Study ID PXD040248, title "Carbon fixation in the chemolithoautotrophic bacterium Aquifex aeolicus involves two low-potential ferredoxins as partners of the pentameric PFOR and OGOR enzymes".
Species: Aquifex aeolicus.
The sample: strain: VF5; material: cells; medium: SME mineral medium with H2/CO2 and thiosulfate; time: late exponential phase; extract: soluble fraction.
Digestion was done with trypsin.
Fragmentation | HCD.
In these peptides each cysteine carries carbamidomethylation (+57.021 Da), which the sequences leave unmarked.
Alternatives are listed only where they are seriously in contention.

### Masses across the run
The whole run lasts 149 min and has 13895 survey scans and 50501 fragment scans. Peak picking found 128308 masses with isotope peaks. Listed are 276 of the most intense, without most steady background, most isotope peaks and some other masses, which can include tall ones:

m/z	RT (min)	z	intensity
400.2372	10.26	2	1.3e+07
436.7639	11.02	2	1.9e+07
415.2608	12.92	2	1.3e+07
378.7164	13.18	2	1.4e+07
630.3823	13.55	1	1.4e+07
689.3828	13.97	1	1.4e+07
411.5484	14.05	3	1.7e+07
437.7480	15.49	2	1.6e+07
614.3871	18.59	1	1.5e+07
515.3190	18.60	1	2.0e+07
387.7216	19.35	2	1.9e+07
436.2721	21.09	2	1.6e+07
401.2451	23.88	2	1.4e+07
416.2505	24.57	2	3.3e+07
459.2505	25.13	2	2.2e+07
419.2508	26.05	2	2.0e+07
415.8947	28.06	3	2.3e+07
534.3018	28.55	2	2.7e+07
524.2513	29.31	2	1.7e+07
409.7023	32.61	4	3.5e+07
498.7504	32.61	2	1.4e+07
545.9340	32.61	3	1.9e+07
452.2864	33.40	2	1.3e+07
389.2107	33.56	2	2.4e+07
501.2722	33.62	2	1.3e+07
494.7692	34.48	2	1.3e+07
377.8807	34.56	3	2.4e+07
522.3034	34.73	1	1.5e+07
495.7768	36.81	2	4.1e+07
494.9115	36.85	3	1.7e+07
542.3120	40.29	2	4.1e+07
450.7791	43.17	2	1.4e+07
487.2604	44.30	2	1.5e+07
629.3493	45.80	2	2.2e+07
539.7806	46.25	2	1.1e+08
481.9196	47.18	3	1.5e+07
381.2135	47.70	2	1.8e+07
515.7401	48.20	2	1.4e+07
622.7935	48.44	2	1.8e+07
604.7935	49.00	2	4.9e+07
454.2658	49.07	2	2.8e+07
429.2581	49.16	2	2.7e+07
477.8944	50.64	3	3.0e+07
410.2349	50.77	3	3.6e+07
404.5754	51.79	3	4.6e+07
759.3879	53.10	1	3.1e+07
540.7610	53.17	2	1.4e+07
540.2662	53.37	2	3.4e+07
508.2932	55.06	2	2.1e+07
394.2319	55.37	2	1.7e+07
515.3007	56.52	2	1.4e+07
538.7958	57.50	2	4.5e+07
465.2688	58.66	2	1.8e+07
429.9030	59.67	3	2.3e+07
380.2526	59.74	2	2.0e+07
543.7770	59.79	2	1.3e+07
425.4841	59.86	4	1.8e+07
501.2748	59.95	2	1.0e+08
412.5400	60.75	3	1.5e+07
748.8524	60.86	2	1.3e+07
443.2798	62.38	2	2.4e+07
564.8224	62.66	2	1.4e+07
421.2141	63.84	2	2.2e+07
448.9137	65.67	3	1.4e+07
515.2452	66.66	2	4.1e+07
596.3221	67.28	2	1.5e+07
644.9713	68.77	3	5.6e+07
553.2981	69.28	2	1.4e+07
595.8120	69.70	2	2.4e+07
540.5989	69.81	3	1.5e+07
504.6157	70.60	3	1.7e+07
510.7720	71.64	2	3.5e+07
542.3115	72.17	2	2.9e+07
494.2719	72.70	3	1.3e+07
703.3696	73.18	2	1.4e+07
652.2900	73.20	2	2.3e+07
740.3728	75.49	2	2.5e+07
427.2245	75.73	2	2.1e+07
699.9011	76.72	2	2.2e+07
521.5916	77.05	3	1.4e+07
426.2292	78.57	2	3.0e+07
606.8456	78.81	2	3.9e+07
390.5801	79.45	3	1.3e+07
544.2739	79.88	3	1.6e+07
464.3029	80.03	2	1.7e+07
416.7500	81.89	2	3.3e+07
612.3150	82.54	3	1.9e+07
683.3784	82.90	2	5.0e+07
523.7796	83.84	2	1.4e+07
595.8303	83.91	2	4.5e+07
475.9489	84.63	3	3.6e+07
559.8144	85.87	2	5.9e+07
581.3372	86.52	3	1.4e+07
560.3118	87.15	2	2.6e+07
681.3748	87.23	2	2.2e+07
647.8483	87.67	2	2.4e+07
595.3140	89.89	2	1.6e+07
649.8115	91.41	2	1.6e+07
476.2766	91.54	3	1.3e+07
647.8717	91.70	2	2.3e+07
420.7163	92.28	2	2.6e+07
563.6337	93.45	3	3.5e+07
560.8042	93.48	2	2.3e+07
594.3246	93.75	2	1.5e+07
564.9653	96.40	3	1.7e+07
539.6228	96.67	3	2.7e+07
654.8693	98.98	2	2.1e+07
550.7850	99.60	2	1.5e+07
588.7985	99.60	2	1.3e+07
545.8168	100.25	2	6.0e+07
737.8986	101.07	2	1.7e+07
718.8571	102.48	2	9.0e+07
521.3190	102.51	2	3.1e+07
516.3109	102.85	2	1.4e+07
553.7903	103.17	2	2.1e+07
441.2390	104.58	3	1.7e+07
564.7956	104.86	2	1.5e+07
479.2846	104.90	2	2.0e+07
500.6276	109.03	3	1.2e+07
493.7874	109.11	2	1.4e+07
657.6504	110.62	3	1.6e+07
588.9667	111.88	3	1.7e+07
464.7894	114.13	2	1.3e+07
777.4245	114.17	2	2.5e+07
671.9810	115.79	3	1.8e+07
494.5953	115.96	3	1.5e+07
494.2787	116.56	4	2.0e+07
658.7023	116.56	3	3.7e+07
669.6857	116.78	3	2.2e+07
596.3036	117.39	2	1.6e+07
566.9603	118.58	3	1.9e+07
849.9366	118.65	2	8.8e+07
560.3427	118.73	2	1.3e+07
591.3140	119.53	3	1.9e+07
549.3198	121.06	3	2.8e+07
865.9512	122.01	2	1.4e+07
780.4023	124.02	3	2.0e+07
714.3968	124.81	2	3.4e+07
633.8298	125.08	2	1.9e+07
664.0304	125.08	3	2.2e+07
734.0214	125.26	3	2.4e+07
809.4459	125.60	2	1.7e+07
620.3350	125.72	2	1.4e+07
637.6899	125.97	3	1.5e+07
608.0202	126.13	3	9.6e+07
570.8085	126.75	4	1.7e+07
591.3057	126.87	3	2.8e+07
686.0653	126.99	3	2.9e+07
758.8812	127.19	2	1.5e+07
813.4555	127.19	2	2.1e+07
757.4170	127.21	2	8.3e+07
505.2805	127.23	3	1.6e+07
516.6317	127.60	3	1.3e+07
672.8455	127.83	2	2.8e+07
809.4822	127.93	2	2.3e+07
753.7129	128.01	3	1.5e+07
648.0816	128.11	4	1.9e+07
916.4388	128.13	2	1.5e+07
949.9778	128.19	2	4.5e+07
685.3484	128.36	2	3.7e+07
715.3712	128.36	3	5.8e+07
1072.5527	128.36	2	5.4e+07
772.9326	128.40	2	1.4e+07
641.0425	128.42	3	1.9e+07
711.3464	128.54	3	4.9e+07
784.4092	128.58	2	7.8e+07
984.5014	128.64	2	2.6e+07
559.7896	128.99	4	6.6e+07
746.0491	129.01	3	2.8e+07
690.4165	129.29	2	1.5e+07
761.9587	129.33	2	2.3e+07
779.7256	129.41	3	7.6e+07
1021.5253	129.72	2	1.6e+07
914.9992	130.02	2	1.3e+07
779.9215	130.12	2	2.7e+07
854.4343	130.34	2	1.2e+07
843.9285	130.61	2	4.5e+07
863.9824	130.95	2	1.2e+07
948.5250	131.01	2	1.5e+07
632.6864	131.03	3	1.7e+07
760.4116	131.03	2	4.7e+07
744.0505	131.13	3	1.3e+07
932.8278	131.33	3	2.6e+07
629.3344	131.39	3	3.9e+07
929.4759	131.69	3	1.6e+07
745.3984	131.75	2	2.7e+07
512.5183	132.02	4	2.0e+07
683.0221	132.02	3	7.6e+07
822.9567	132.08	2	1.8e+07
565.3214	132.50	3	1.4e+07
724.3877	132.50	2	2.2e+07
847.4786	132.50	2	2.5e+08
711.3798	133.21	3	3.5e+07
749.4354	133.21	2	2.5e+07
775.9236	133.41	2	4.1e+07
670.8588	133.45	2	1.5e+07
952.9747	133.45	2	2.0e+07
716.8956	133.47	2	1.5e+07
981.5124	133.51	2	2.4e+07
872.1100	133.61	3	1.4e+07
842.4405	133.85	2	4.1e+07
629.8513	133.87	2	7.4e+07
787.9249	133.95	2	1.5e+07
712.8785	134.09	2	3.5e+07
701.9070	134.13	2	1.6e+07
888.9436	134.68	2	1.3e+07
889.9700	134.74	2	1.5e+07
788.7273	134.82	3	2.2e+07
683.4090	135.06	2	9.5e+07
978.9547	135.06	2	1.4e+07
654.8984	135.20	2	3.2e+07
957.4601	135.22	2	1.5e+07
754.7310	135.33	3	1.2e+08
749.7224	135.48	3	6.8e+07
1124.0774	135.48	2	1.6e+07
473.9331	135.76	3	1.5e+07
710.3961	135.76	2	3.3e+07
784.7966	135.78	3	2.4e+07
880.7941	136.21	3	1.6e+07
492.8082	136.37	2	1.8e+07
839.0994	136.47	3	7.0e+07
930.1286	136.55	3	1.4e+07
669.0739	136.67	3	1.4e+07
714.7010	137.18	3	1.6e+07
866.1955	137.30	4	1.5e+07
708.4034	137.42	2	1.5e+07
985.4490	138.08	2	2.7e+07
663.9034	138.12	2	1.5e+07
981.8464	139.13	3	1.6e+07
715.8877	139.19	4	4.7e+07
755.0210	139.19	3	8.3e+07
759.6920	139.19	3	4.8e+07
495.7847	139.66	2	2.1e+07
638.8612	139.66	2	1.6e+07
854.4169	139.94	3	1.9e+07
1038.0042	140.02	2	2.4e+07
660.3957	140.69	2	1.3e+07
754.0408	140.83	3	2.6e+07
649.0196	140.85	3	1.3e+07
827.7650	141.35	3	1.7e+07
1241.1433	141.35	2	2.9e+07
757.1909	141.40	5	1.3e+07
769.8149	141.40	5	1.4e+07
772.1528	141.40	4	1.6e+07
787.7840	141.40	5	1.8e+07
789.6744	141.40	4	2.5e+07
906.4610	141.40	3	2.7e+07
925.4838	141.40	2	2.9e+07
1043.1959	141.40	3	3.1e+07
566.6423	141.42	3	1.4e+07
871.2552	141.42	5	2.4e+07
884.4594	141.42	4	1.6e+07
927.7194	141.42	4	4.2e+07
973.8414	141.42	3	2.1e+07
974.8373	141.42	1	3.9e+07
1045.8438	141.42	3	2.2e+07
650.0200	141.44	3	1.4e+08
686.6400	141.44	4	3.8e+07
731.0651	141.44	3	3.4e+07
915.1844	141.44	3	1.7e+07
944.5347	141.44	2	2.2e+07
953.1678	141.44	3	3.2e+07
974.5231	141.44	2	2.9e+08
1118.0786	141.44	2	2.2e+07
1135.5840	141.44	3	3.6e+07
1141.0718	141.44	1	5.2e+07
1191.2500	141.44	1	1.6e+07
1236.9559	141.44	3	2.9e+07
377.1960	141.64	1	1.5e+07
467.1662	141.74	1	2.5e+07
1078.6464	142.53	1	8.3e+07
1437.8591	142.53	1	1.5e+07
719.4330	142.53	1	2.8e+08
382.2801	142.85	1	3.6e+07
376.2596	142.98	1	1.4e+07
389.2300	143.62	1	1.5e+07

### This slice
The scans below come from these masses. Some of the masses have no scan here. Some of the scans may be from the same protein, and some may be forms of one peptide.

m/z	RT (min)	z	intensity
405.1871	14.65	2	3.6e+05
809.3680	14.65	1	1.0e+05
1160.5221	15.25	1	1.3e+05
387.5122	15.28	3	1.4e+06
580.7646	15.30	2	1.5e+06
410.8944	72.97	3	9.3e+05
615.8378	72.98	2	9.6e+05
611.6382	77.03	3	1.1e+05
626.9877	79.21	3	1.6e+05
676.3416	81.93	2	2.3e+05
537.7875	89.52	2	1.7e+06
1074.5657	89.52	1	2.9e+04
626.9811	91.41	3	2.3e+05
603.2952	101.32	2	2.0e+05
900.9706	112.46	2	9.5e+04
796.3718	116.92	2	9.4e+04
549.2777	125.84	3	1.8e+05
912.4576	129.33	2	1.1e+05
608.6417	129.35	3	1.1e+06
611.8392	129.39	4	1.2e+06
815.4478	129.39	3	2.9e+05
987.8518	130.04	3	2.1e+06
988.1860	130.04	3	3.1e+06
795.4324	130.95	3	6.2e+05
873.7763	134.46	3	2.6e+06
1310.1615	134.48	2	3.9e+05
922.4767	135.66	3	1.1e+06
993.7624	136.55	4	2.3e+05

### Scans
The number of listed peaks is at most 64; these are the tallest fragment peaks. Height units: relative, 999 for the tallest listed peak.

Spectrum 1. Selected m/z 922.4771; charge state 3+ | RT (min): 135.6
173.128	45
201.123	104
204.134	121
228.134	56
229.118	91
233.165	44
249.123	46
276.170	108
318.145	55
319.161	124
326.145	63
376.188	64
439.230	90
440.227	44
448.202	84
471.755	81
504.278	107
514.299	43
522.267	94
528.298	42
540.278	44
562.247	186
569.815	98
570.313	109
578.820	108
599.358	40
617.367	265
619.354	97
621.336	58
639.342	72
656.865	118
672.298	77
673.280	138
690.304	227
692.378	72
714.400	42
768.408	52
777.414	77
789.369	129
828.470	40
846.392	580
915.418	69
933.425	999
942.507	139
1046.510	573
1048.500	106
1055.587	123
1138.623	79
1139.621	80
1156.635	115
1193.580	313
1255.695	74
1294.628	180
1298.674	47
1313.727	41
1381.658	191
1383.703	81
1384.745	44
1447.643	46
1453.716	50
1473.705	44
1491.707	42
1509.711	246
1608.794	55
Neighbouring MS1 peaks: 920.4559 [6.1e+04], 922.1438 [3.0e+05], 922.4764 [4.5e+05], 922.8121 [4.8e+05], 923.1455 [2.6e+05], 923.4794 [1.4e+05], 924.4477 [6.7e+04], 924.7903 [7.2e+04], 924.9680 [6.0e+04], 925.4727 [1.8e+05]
Matched peaks: 201.123: a2, 204.134: y2, 228.134: int(NL), 229.118: b2, 249.123: int(TF), 276.170: int(FK), 319.161: y3, 326.145: int(PNN), 376.188: b3, 439.230: int(LPNN), 448.202: y4, 471.755: b8²⁺, 504.278: b4, 528.298: b9²⁺, 540.278: int(PNNLT), 562.247: y5, 569.815: b10-H2O²⁺, 570.313: b10-NH3²⁺, 578.820: b10²⁺, 599.358: b5-H2O, 617.367: b5, 619.354: b11-H2O²⁺, 639.342: int(PNNLTV), 656.865: b12²⁺, 672.298: y6-H2O, 673.280: y6-NH3, 690.304: y6, 692.378: b13²⁺, 777.414: b15-H2O²⁺, 789.369: y7, 828.470: b7, 846.392: y8, 915.418: y9-H2O, 933.425: y9, 942.507: b8, 1046.510: y10, 1055.587: b9, 1138.623: b10-H2O, 1139.621: b10-NH3, 1156.635: b10, 1193.580: y11, 1255.695: b11, 1294.628: y12, 1381.658: y13, 1491.707: y15-H2O, 1509.711: y15, 1608.794: y16
Sequences that fit: {"IDFKLPNNLTVGASTFISGVQNEDGK with an M+1 precursor": "99%"}

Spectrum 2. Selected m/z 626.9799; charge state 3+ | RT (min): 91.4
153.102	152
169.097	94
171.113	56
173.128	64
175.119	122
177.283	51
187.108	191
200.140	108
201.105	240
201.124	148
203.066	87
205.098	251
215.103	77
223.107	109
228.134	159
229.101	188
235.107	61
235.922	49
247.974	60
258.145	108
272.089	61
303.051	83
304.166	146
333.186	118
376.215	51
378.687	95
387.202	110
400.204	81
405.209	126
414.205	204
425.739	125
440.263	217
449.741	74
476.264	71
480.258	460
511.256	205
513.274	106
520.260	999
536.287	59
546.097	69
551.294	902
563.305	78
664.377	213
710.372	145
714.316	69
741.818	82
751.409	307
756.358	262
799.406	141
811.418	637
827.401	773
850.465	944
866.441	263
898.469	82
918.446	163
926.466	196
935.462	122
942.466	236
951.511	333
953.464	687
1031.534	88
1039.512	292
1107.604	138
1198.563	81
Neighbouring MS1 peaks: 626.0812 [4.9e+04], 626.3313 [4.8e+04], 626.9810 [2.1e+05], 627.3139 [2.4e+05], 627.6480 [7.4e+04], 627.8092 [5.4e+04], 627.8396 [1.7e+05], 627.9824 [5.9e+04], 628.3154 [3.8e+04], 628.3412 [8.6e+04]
Matched peaks: 175.119: y1, 258.145: int(AVS), 333.186: y3, 376.215: y7²⁺, 378.687: b7²⁺, 414.205: b8²⁺, 480.258: y4, 513.274: b4, 551.294: y5, 664.377: y6, 751.409: y7, 756.358: b7, 799.406: a8, 827.401: b8, 866.441: y8, 898.469: a9, 926.466: b9, 935.462: y9-H2O, 953.464: y9
Sequences that fit: {"LRQN(deam)GGEAVSDSLAFTGR": "95%"}

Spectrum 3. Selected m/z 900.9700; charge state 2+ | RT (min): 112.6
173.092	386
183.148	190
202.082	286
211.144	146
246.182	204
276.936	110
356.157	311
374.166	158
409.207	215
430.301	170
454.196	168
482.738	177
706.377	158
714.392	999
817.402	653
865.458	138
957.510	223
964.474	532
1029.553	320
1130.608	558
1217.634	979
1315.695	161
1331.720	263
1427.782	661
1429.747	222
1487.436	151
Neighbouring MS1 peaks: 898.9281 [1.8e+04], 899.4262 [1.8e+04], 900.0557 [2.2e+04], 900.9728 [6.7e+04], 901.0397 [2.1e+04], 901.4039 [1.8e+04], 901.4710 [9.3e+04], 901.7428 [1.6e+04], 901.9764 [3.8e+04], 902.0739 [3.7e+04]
Matched peaks: 173.092: b2, 183.148: int(PL-CO), 202.082: int(SN), 211.144: int(PL), 246.182: y2, 356.157: b4-H2O, 374.166: b4, 430.301: y4, 454.196: b5-NH3, 714.392: y14²⁺, 1029.553: y10, 1130.608: y11, 1217.634: y12, 1427.782: y14
Sequences that fit: {"TASNPLSTQDDVAAALVK": "90%"}

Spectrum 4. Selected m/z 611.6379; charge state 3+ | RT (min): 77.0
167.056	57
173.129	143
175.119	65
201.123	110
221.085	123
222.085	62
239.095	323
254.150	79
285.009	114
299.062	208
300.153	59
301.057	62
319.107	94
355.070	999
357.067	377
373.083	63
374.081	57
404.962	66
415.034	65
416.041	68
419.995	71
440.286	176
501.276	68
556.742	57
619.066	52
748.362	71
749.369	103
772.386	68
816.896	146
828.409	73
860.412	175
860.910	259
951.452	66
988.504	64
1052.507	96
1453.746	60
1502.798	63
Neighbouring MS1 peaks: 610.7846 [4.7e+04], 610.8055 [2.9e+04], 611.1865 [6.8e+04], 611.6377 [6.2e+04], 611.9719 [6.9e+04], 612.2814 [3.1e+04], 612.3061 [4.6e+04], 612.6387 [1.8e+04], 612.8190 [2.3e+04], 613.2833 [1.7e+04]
Matched peaks: 173.129: a2, 175.119: y1, 201.123: b2, 254.150: b3-H2O, 816.896: y14²⁺, 828.409: y15-CH4SO²⁺, 860.412: y15²⁺, 860.910: y15²⁺ isotope, 951.452: y8, 988.504: y9-CH4SO, 1052.507: y9
Sequences that fit: {"ISACLHVTTETANLM(ox)R": "90%"}

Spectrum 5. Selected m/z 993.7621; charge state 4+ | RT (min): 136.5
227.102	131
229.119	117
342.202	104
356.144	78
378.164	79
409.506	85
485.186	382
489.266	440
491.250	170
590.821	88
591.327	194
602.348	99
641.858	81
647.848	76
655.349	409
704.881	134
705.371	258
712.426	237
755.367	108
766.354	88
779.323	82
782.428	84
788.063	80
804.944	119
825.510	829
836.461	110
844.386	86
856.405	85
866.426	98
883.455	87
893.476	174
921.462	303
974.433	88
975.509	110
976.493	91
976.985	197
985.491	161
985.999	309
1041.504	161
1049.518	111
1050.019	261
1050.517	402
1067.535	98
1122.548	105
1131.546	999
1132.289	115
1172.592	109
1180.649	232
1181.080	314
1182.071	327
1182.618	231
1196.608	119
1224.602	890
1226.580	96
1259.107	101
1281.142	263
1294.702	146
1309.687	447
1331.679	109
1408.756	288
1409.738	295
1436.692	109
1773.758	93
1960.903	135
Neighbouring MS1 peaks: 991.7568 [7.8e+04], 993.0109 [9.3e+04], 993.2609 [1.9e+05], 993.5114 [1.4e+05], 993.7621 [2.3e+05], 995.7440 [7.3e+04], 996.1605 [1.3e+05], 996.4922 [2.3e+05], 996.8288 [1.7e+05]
Matched peaks: none
Sequences that fit: no confident match

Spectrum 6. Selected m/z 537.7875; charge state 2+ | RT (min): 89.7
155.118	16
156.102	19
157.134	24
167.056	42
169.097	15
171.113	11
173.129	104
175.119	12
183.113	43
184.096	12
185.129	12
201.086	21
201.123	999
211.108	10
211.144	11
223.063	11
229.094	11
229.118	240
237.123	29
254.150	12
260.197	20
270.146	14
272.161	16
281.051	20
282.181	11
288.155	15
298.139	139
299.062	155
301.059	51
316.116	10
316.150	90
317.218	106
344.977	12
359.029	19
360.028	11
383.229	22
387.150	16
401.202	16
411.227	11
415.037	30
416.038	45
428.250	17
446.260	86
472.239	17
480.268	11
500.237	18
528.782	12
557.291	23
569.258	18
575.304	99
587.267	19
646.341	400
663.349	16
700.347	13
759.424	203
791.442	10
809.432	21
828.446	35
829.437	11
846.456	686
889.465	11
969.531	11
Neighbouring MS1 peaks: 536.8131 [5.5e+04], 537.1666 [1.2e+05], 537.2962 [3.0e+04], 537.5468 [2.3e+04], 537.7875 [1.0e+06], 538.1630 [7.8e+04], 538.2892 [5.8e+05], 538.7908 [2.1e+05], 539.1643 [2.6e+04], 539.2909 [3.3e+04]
Matched peaks: 157.134: int(LA-CO), 171.113: int(GL), 185.129: int(LA), 201.086: int(AE), 201.123: a2, 211.108: b2-H2O, 229.118: b2, 254.150: int(SLA-H2O), 260.197: y2, 272.161: int(SLA), 288.155: y5²⁺, 298.139: b3-H2O, 316.116: int(EEG), 316.150: b3, 317.218: y3, 387.150: int(AEEG), 401.202: int(SLAE), 411.227: b4-H2O, 428.250: y4-H2O, 446.260: y4, 480.268: y9²⁺, 528.782: prec-H2O²⁺, 557.291: y5-H2O, 575.304: y5, 646.341: y6, 759.424: y7, 828.446: y8-H2O, 829.437: y8-NH3, 846.456: y8
Sequences that fit: {"DLSLAEEGLK": "99%"}

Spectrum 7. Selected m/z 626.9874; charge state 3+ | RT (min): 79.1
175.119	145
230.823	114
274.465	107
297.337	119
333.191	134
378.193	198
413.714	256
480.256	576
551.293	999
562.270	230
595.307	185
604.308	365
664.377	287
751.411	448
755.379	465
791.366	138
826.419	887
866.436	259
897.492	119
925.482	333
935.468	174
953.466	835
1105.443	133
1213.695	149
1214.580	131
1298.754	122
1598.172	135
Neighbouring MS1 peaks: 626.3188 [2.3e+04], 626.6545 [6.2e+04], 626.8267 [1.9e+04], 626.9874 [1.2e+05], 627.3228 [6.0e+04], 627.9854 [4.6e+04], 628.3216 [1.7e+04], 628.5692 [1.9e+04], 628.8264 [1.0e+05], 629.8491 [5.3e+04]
Matched peaks: 175.119: y1, 333.191: y3, 378.193: b7²⁺, 413.714: b8²⁺, 480.256: y4, 551.293: y5, 664.377: y6, 751.411: y7, 755.379: b7, 826.419: b8, 866.436: y8, 897.492: a9, 925.482: b9, 935.468: y9-H2O, 953.466: y9, 1214.580: b12
Sequences that fit: {"LRQNGGEAVSDSLAFTGR with an M+1 precursor": "99%"}

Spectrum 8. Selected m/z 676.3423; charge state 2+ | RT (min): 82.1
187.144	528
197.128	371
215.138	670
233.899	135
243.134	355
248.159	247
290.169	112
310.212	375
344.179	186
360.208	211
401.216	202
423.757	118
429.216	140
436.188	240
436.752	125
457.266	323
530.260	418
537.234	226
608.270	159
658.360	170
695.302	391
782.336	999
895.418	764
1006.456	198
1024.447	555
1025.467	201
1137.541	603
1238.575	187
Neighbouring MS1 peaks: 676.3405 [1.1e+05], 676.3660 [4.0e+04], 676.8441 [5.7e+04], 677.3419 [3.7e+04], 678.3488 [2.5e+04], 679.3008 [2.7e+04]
Matched peaks: none
Sequences that fit: no peptide assigned

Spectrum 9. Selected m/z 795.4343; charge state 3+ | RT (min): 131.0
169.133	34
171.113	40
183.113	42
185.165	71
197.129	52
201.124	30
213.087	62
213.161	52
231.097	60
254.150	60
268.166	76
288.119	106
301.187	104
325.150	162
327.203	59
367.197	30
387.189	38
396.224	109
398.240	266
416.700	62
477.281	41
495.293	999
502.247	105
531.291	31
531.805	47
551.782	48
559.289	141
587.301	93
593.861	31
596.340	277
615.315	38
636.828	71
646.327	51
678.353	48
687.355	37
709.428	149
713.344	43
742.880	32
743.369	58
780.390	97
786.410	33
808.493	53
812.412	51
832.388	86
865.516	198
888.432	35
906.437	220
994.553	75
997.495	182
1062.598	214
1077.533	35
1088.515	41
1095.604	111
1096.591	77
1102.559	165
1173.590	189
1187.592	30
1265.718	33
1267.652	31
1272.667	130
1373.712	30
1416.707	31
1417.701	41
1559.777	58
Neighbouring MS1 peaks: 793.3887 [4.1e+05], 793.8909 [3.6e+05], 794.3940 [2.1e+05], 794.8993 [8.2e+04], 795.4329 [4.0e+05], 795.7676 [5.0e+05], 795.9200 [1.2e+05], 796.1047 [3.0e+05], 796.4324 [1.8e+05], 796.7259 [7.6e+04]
Matched peaks: none
Sequences that fit: no confident match

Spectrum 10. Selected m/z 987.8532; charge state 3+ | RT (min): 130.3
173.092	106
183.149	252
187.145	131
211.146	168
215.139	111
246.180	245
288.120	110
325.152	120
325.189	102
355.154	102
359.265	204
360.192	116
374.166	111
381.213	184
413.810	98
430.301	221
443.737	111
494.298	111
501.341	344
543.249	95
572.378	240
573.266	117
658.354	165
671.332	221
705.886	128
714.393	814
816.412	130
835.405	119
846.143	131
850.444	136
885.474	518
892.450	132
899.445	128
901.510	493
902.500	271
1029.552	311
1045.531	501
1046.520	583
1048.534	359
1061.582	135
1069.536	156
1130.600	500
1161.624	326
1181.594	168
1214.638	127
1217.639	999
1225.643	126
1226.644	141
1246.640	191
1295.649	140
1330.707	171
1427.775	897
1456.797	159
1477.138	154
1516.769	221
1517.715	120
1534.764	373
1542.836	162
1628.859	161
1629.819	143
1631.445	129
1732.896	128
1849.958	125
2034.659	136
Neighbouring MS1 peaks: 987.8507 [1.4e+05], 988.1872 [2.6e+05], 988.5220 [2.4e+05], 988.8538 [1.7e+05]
Relative to scan 3, the neutral mass is about 1160.61 Da heavier. The peaks in common include scan 3's y2, y4, y10, y11, y12, y14 and y14²⁺. Moved by the same mass: that scan's b4 to 1534.764 (b15 here).
Matched peaks: 173.092: int(TA), 183.149: int(PL-CO), 187.145: a2, 211.146: int(PL), 215.139: b2, 246.180: y2, 325.189: int(NPL), 359.265: y3, 374.166: int(TASN), 430.301: y4, 501.341: y5, 572.378: y6, 658.354: b13-H2O²⁺, 705.886: y14-NH3²⁺, 714.393: y14²⁺, 816.412: b16²⁺, 850.444: y17²⁺, 885.474: b9, 892.450: y18-NH3²⁺, 901.510: y9, 1029.552: y10, 1048.534: b10, 1130.600: y11, 1161.624: b11, 1217.639: y12, 1330.707: y13, 1427.775: y14, 1516.769: b15-H2O, 1534.764: b15, 1628.859: y16
Sequences that fit: {"TLKEGGAEVYLTASNPLSTQDDVAAALVK": "99%"}

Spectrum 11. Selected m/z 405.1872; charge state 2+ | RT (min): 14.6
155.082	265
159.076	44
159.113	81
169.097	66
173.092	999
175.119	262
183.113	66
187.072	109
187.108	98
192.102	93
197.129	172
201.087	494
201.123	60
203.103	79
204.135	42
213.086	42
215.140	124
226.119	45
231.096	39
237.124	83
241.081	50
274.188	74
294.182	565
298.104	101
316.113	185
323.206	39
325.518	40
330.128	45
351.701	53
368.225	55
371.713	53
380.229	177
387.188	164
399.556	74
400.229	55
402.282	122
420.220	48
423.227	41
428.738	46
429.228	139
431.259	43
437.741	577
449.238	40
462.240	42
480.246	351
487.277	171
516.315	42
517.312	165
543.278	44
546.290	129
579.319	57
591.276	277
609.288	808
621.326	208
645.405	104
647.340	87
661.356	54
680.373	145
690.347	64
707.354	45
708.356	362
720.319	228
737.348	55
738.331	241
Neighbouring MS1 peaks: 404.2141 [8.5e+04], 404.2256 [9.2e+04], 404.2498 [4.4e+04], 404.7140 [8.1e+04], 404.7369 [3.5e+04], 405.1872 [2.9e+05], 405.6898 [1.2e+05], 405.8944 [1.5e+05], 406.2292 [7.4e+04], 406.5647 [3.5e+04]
Matched peaks: 159.076: int(EG-CO), 173.092: a2, 187.072: int(EG), 201.087: b2, 294.182: y2, 298.104: int(EEG-H2O), 316.113: int(EEG), 330.128: b3, 423.227: y3, 480.246: y4, 591.276: y5-H2O, 609.288: y5, 720.319: y6-H2O, 738.331: y6
Sequences that fit: {"AEEGEFK": "99%"}

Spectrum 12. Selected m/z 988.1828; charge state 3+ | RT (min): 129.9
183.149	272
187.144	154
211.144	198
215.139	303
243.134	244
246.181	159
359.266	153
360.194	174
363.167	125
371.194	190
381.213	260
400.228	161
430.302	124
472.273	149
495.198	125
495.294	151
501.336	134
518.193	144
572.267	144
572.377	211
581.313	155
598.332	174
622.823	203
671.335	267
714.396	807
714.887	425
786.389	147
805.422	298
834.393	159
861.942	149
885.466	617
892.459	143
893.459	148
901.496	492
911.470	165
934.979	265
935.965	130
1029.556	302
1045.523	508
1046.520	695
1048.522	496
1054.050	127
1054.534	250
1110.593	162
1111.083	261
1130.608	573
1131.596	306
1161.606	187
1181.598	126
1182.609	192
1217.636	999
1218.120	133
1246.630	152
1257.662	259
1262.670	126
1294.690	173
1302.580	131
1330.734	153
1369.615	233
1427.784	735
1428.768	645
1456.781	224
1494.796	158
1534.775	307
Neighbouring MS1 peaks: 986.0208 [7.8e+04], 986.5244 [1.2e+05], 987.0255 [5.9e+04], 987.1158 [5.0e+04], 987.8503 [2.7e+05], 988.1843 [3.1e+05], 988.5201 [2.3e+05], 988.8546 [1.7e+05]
Matched peaks: 183.149: int(PL-CO), 187.144: a2, 211.144: int(PL), 215.139: b2, 246.181: y2, 359.266: y3, 430.302: y4, 472.273: b4, 501.336: y5, 572.377: y6, 581.313: b11²⁺, 622.823: b12-H2O²⁺, 714.396: y14²⁺, 786.389: b8, 885.466: b9, 892.459: y18-NH3²⁺, 901.496: y9, 1029.556: y10, 1048.522: b10, 1130.608: y11, 1161.606: b11, 1217.636: y12, 1262.670: b12, 1330.734: y13, 1427.784: y14, 1534.775: b15
Sequences that fit: {"TLKEGGAEVYLTASNPLSTQDDVAAALVK with an M+1 precursor": "90%", "TLKEGGAEVYLTASN(deam)PLSTQDDVAAALVK": "5%"}

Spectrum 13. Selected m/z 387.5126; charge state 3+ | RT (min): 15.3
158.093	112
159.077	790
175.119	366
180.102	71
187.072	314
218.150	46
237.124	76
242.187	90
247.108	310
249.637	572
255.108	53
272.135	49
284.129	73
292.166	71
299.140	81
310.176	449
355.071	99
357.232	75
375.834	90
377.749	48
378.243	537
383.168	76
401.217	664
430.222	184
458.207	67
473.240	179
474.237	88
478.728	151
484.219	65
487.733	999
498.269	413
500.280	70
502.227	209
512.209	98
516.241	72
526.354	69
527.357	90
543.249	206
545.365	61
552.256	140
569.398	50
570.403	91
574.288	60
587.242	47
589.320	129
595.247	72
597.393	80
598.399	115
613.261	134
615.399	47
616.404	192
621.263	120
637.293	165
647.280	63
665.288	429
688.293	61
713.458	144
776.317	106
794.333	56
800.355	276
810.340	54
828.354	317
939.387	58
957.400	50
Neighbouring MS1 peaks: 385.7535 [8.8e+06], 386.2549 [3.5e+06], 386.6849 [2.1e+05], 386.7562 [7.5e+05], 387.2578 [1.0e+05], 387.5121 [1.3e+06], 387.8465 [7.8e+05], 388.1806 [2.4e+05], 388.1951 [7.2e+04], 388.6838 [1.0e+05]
Matched peaks: 159.077: a2, 187.072: b2, 237.124: y3²⁺, 292.166: y2-H2O, 310.176: y2, 430.222: y6²⁺, 473.240: y3, 478.728: y7-H2O²⁺, 487.733: y7²⁺, 502.227: int(DRET), 543.249: y8-H2O²⁺, 552.256: y8²⁺, 574.288: y4, 587.242: b5, 688.293: b6
Sequences that fit: {"GEDRETYYK": "99%"}

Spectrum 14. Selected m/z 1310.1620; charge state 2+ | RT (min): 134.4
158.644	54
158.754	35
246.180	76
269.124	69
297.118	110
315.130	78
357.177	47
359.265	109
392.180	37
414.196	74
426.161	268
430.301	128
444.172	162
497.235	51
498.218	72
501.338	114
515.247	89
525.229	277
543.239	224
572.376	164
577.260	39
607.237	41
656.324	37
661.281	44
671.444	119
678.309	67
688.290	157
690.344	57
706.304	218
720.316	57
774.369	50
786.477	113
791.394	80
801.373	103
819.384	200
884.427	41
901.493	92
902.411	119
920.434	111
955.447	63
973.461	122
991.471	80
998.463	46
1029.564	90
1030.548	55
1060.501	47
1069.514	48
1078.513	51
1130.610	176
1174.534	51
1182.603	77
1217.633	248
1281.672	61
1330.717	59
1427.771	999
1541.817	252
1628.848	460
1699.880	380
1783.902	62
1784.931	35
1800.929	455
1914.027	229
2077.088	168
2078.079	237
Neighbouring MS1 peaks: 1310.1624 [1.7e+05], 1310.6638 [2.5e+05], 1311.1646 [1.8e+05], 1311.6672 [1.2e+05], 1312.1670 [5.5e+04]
Against scan 10, this peptide measures about 342.23 Da lighter. Shared peaks include scan 10's y6, y9, y10, y11, y12, y13, y14 and y16. Moved by the same mass: scan 10's b9 to 543.239 (b6 here), b10 to 706.304 (b7 here), b11 to 819.384 (b8 here).
Matched peaks: 246.180: y2, 297.118: b4-H2O, 315.130: b4, 357.177: int(GAEV), 359.265: y3, 392.180: int(EVY), 426.161: b5-H2O, 430.301: y4, 444.172: b5, 501.338: y5, 515.247: a6, 525.229: b6-H2O, 543.239: b6, 572.376: y6, 671.444: y7, 678.309: a7, 688.290: b7-H2O, 706.304: b7, 786.477: y8, 791.394: a8, 801.373: b8-H2O, 819.384: b8, 901.493: y9, 920.434: b9, 973.461: b10-H2O, 991.471: b10, 1029.564: y10, 1060.501: b11-H2O, 1078.513: b11, 1130.610: y11, 1174.534: b12-H2O, 1217.633: y12, 1330.717: y13, 1427.771: y14, 1541.817: y15, 1628.848: y16, 1699.880: y17, 1783.902: y18-NH3, 1800.929: y18, 1914.027: y19, 2077.088: y20, 2078.079: y20 isotope
Sequences that fit: {"EGGAEVYLTASNPLSTQDDVAAALVK": "99%"}

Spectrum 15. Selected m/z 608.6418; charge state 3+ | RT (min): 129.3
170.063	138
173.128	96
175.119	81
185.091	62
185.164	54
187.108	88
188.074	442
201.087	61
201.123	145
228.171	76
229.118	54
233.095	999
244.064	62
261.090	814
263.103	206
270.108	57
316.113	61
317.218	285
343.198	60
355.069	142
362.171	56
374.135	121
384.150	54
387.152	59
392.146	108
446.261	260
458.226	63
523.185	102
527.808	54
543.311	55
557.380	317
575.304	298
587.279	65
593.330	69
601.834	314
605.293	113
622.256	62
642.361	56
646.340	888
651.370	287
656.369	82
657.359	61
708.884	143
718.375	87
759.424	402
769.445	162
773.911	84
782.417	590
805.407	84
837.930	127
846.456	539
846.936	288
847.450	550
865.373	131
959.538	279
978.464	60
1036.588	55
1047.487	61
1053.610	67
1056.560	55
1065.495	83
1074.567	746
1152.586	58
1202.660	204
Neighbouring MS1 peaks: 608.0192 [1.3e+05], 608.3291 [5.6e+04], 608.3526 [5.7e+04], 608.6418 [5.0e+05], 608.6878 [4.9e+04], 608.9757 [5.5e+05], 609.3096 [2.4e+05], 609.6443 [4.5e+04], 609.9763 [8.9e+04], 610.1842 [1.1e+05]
Compared with scan 6, this peptide measures about 749.34 Da heavier. Shared peaks include scan 6's y3, y4, y5, y6, y7 and y8. Moved by the same mass: scan 6's b2 to 978.464 (b8 here), b3 to 1065.495 (b9 here).
Matched peaks: 173.128: int(LS-CO), 201.087: int(AE), 201.123: int(LS), 229.118: int(DL), 233.095: a2, 261.090: b2, 263.103: int(FD), 316.113: int(EEG), 317.218: y3, 343.198: int(DVK), 362.171: int(FDV), 374.135: int(EFD-H2O), 387.152: int(AEEG), 392.146: int(EFD), 446.261: y4, 458.226: int(DVKD), 523.185: b4, 575.304: y5, 601.834: y11²⁺, 622.256: b5, 642.361: y12-H2O²⁺, 646.340: y6, 651.370: y12²⁺, 708.884: y13²⁺, 759.424: y7, 782.417: y14²⁺, 837.930: y15-H2O²⁺, 846.456: y8, 846.936: y15²⁺, 865.373: b7, 959.538: y9, 978.464: b8, 1047.487: b9-H2O, 1056.560: y10-H2O, 1065.495: b9, 1074.567: y10, 1202.660: y11
Sequences that fit: {"MEFDVKDLSLAEEGLK": "99%"}
Probably co-isolated: KVLDEALPGDNIGVLLR (3+, m/z 608.02): 175.119: y1, 228.171: b2, 557.380: y5, 769.445: b7, 1053.610: y10, 1152.586: b11

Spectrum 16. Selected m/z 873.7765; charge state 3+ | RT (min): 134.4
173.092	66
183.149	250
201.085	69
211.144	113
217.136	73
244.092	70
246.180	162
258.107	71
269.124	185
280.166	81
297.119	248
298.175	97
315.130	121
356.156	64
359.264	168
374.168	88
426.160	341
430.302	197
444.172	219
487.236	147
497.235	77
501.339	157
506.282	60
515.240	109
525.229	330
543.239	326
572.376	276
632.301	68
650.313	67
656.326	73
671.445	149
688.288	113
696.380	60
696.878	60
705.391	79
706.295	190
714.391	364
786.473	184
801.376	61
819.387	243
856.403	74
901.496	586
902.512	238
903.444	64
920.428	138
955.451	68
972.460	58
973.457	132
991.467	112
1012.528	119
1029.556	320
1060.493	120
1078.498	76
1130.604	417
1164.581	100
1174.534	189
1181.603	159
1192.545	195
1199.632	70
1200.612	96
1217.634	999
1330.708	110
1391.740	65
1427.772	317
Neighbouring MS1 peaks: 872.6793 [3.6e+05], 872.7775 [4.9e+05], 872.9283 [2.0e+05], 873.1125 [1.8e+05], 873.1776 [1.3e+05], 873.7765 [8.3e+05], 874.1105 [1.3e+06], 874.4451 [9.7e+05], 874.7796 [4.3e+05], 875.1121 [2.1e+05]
Same neutral mass as scan 14, at another charge and at about the same time. Shared peaks include scan 14's y7, y8, y9, y10, y11, y12, y13 and y14.
Matched peaks: 173.092: int(TA), 183.149: int(PL-CO), 201.085: int(AE), 211.144: int(PL), 244.092: b3, 246.180: y2, 258.107: int(GAE), 280.166: int(PLS-H2O), 297.119: b4-H2O, 298.175: int(PLS), 315.130: b4, 359.264: y3, 374.168: int(TASN), 426.160: b5-H2O, 430.302: y4, 444.172: b5, 501.339: y5, 525.229: b6-H2O, 543.239: b6, 572.376: y6, 671.445: y7, 688.288: b7-H2O, 714.391: y14²⁺, 786.473: y8, 801.376: b8-H2O, 819.387: b8, 901.496: y9, 920.428: b9, 973.457: b10-H2O, 991.467: b10, 1012.528: y10-NH3, 1029.556: y10, 1060.493: b11-H2O, 1078.498: b11, 1130.604: y11, 1174.534: b12-H2O, 1192.545: b12, 1199.632: y12-H2O, 1200.612: y12-NH3, 1217.634: y12, 1330.708: y13, 1427.772: y14
Sequences that fit: {"EGGAEVYLTASNPLSTQDDVAAALVK": "99%"}

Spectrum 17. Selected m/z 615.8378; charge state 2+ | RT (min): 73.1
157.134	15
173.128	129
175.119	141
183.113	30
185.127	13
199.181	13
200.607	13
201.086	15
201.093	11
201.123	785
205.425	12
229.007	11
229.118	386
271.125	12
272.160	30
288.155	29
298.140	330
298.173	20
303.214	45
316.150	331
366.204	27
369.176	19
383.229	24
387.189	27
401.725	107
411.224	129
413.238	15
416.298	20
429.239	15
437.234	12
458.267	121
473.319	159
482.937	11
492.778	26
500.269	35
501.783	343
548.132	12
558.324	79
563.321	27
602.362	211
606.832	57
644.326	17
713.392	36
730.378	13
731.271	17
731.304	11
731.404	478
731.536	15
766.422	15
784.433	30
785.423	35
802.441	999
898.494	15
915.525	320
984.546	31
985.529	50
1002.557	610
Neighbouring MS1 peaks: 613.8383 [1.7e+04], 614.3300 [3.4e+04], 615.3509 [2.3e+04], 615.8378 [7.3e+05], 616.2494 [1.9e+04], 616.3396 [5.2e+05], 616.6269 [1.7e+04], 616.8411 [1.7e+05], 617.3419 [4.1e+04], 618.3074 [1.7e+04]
Against scan 6, the neutral mass is about 156.10 Da heavier. The peaks in common include that scan's b2 and b3. Moved by the same mass, divided by the ion's charge: scan 6's y2 to 416.298 (y3 here), y3 to 473.319 (y4 here), y4 to 602.362 (y5 here), y5 to 731.404 (y6 here), y5²⁺ to 366.204 (y6²⁺ here).
Matched peaks: 157.134: int(LA-CO), 175.119: y1, 185.127: int(LA), 201.086: int(AE), 201.123: a2, 229.118: b2, 272.160: int(SLA), 288.155: a3, 298.140: b3-H2O, 303.214: y2, 316.150: b3, 366.204: y6²⁺, 401.725: y7²⁺, 411.224: b4-H2O, 416.298: y3, 429.239: b4, 458.267: y8²⁺, 473.319: y4, 492.778: y9-H2O²⁺, 500.269: b5, 501.783: y9²⁺, 558.324: y10²⁺, 602.362: y5, 606.832: prec-H2O²⁺, 713.392: y6-H2O, 731.404: y6, 784.433: y7-H2O, 802.441: y7, 898.494: y8-NH3, 915.525: y8, 984.546: y9-H2O, 985.529: y9-NH3, 1002.557: y9
Sequences that fit: {"DLSLAEEGLKR": "99%"}

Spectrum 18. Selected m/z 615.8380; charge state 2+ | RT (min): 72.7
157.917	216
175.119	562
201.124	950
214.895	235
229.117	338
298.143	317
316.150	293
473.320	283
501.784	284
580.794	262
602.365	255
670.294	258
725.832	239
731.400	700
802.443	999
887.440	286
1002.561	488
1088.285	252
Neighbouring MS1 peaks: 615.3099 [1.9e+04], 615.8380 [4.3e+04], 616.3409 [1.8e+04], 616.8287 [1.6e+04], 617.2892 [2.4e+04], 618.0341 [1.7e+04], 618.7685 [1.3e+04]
Same precursor as scan 17 and at about the same time. Recurring here: scan 17's b3, y1, y4, y5, y6, y7, y9 and y9²⁺.
Matched peaks: 175.119: y1, 201.124: a2, 229.117: b2, 298.143: b3-H2O, 316.150: b3, 473.320: y4, 501.784: y9²⁺, 602.365: y5, 731.400: y6, 802.443: y7, 1002.561: y9
Sequences that fit: {"DLSLAEEGLKR": "99%"}

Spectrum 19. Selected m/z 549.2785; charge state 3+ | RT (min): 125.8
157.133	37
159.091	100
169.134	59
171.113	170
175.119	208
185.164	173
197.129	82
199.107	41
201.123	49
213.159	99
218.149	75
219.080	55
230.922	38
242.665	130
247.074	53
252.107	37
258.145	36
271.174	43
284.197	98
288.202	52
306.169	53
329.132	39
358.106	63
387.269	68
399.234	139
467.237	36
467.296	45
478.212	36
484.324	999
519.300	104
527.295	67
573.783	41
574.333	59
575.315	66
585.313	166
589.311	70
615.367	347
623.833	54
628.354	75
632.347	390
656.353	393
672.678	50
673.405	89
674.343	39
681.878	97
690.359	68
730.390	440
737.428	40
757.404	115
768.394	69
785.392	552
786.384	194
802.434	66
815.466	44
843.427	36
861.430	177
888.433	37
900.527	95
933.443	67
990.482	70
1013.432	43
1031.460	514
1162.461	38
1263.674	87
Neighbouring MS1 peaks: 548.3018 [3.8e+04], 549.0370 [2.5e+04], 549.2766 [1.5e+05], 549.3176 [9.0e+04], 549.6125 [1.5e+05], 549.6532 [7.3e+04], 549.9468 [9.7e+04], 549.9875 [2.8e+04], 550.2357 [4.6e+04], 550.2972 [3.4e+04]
Matched peaks: 159.091: immonium W, 169.134: int(PV-CO), 175.119: y1, 185.164: int(VL-CO), 197.129: int(PV), 213.159: int(VL), 219.080: int(MD-CO), 242.665: y4²⁺, 247.074: int(MD), 271.174: y2-NH3, 288.202: y2, 387.269: y3, 399.234: b3, 467.296: y4-NH3, 484.324: y4, 585.313: b4, 615.367: y5, 628.354: a5, 656.353: b5, 730.390: y6, 785.392: b6, 843.427: y7-H2O, 861.430: y7, 990.482: y8, 1031.460: b8
Sequences that fit: {"RIEWAEMDMPVLR": "99%"}

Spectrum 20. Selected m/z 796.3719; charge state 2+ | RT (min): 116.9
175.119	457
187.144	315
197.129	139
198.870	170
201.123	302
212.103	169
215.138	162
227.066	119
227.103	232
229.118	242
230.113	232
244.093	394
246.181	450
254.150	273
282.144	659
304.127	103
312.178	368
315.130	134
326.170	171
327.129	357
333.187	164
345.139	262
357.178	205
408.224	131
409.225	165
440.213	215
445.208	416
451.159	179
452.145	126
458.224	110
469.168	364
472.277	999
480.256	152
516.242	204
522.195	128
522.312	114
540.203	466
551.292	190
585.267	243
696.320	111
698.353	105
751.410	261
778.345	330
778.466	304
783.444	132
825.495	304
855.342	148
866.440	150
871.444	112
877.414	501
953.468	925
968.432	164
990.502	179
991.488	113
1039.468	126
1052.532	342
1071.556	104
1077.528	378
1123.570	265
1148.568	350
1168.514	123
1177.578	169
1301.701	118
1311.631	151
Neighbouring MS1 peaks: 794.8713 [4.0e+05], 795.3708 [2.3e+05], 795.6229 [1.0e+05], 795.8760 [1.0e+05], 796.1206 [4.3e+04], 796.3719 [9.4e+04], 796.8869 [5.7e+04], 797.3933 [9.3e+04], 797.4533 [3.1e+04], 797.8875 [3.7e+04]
Relative to scan 2, this peptide measures about 287.19 Da lighter. The peaks in common include that scan's y1, y3, y4, y5, y7, y8 and y9. Shifted by that mass: that scan's b7 to 469.168 (b5 here), b8 to 540.203 (b6 here).
Matched peaks: 175.119: y1, 244.093: int(GGE), 315.130: int(GGEA), 333.187: y3, 357.178: int(GEAV), 451.159: b5-H2O, 452.145: b5-NH3, 469.168: b5, 480.256: y4, 522.195: b6-H2O, 540.203: b6, 551.292: y5, 751.410: y7, 866.440: y8, 953.468: y9, 1052.532: y10, 1123.570: y11
Sequences that fit: {"(pyro)-QNGGEAVSDSLAFTGR": "99%"}

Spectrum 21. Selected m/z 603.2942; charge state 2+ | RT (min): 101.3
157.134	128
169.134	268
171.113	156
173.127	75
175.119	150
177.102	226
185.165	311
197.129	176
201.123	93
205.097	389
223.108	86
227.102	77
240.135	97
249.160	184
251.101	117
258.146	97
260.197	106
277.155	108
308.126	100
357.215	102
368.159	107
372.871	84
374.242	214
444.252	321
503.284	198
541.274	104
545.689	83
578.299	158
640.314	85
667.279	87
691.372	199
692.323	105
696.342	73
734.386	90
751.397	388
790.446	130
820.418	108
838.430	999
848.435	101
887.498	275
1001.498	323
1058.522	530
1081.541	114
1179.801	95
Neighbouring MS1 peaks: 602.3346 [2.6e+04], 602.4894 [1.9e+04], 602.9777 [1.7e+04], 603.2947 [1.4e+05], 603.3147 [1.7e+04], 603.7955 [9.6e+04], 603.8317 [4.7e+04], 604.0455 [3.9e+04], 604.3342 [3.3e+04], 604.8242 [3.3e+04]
Matched peaks: 177.102: a2, 205.097: b2, 223.108: int(YS-CO), 251.101: int(YS), 260.197: y2, 308.126: int(GYS), 357.215: y3-NH3, 368.159: b3, 374.242: y3, 503.284: y4, 751.397: y6, 820.418: y7-H2O, 838.430: y7, 1001.498: y8, 1058.522: y9
Sequences that fit: {"FGYSFTENLK": "99%"}

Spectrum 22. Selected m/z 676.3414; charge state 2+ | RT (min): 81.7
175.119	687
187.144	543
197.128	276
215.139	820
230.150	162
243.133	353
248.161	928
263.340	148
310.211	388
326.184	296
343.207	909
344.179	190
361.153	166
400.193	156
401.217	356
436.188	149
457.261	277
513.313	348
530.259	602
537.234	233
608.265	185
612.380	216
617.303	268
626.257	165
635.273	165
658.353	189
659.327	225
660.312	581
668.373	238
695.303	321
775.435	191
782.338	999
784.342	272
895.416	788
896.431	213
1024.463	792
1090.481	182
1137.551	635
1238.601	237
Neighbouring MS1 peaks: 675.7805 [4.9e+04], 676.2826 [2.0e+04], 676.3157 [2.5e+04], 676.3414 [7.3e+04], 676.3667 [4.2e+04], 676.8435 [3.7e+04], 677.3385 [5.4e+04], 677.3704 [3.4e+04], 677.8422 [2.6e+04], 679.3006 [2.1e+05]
Matched peaks: none
Sequences that fit: no peptide assigned

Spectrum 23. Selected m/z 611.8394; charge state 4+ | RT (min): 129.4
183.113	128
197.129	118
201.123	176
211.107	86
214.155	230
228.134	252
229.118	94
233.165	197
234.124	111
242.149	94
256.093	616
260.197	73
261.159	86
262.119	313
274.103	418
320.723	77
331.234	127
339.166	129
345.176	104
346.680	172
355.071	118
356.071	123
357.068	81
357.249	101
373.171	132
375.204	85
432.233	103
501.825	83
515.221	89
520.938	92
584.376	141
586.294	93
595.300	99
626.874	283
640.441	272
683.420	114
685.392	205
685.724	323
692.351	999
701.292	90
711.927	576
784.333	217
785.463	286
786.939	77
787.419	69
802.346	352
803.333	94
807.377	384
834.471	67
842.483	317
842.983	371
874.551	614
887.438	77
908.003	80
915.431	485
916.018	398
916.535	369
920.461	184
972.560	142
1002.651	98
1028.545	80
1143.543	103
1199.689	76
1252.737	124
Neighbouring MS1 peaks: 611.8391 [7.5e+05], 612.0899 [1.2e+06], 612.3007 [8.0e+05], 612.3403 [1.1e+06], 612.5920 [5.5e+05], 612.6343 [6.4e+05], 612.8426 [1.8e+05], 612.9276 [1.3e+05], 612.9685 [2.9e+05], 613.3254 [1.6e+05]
Matched peaks: 256.093: b3-H2O, 260.197: y2, 274.103: b3, 320.723: y6²⁺, 331.234: y3, 345.176: a4, 373.171: b4, 375.204: int(IFN), 501.825: y9²⁺, 626.874: y11²⁺, 640.441: y6, 683.420: y12²⁺, 711.927: y13²⁺, 785.463: y14²⁺, 842.483: y15²⁺, 842.983: y15²⁺ isotope, 874.551: y8, 916.018: y16²⁺, 972.560: y17²⁺, 1002.651: y9, 1252.737: y11
Sequences that fit: {"GSEVQIFNFGISYKPHPLVALK": "99%"}
Probably co-isolated: NREDWTLIDPYWAR (3+, m/z 612.30): 432.233: y3, 515.221: b4, 595.300: y4, 692.351: y5, 802.346: b6, 807.377: y6, 915.431: b7, 920.461: y7, 1143.543: b9

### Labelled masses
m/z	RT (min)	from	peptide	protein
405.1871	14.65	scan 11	AEEGEFK	aq_1259
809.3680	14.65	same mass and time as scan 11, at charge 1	AEEGEFK	aq_1259
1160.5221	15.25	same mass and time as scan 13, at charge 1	GEDRETYYK	ahcY
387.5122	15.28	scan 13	GEDRETYYK	ahcY
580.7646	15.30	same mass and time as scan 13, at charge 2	GEDRETYYK	ahcY
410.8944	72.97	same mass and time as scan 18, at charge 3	DLSLAEEGLKR	ahcY
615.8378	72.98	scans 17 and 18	DLSLAEEGLKR	ahcY
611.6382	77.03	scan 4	ISACLHVTTETANLM(ox)R	ahcY
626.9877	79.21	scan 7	LRQNGGEAVSDSLAFTGR with an M+1 precursor	aq_1259
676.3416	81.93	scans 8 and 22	unassigned	-
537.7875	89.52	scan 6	DLSLAEEGLK	ahcY
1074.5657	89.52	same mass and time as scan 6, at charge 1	DLSLAEEGLK	ahcY
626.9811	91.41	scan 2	LRQN(deam)GGEAVSDSLAFTGR	aq_1259
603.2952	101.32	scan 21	FGYSFTENLK	aq_1259
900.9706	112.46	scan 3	TASNPLSTQDDVAAALVK	ahcY
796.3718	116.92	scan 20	(pyro)-QNGGEAVSDSLAFTGR	aq_1259
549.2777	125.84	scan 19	RIEWAEMDMPVLR	ahcY
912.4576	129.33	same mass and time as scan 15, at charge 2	MEFDVKDLSLAEEGLK	ahcY
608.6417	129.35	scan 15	MEFDVKDLSLAEEGLK	ahcY
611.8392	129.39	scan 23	GSEVQIFNFGISYKPHPLVALK	aq_1259
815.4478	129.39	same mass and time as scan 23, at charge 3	GSEVQIFNFGISYKPHPLVALK	aq_1259
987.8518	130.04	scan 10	TLKEGGAEVYLTASNPLSTQDDVAAALVK	ahcY
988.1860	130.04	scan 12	TLKEGGAEVYLTASNPLSTQDDVAAALVK with an M+1 precursor	ahcY
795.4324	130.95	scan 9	unassigned	-
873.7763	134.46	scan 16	EGGAEVYLTASNPLSTQDDVAAALVK	ahcY
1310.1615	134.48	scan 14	EGGAEVYLTASNPLSTQDDVAAALVK	ahcY
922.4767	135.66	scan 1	IDFKLPNNLTVGASTFISGVQNEDGK with an M+1 precursor	aq_1259
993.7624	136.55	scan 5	unassigned	-

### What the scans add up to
- Scans 1, 2, 7, 11, 20, 21 and 23: 6 peptides of Uncharacterized protein aq_1259 (aq_1259, O67300). These scans cover residues 120-129, 231-237, 245-288 and 390-411 of its 436 residues.
- Scans 3, 4, 6, 10, 12, 13, 14, 15, 16, 17, 18 and 19: 9 peptides of Adenosylhomocysteinase (ahcY, O67240). These scans cover residues 1-29, 46-90 and 101-109 of its 418 residues.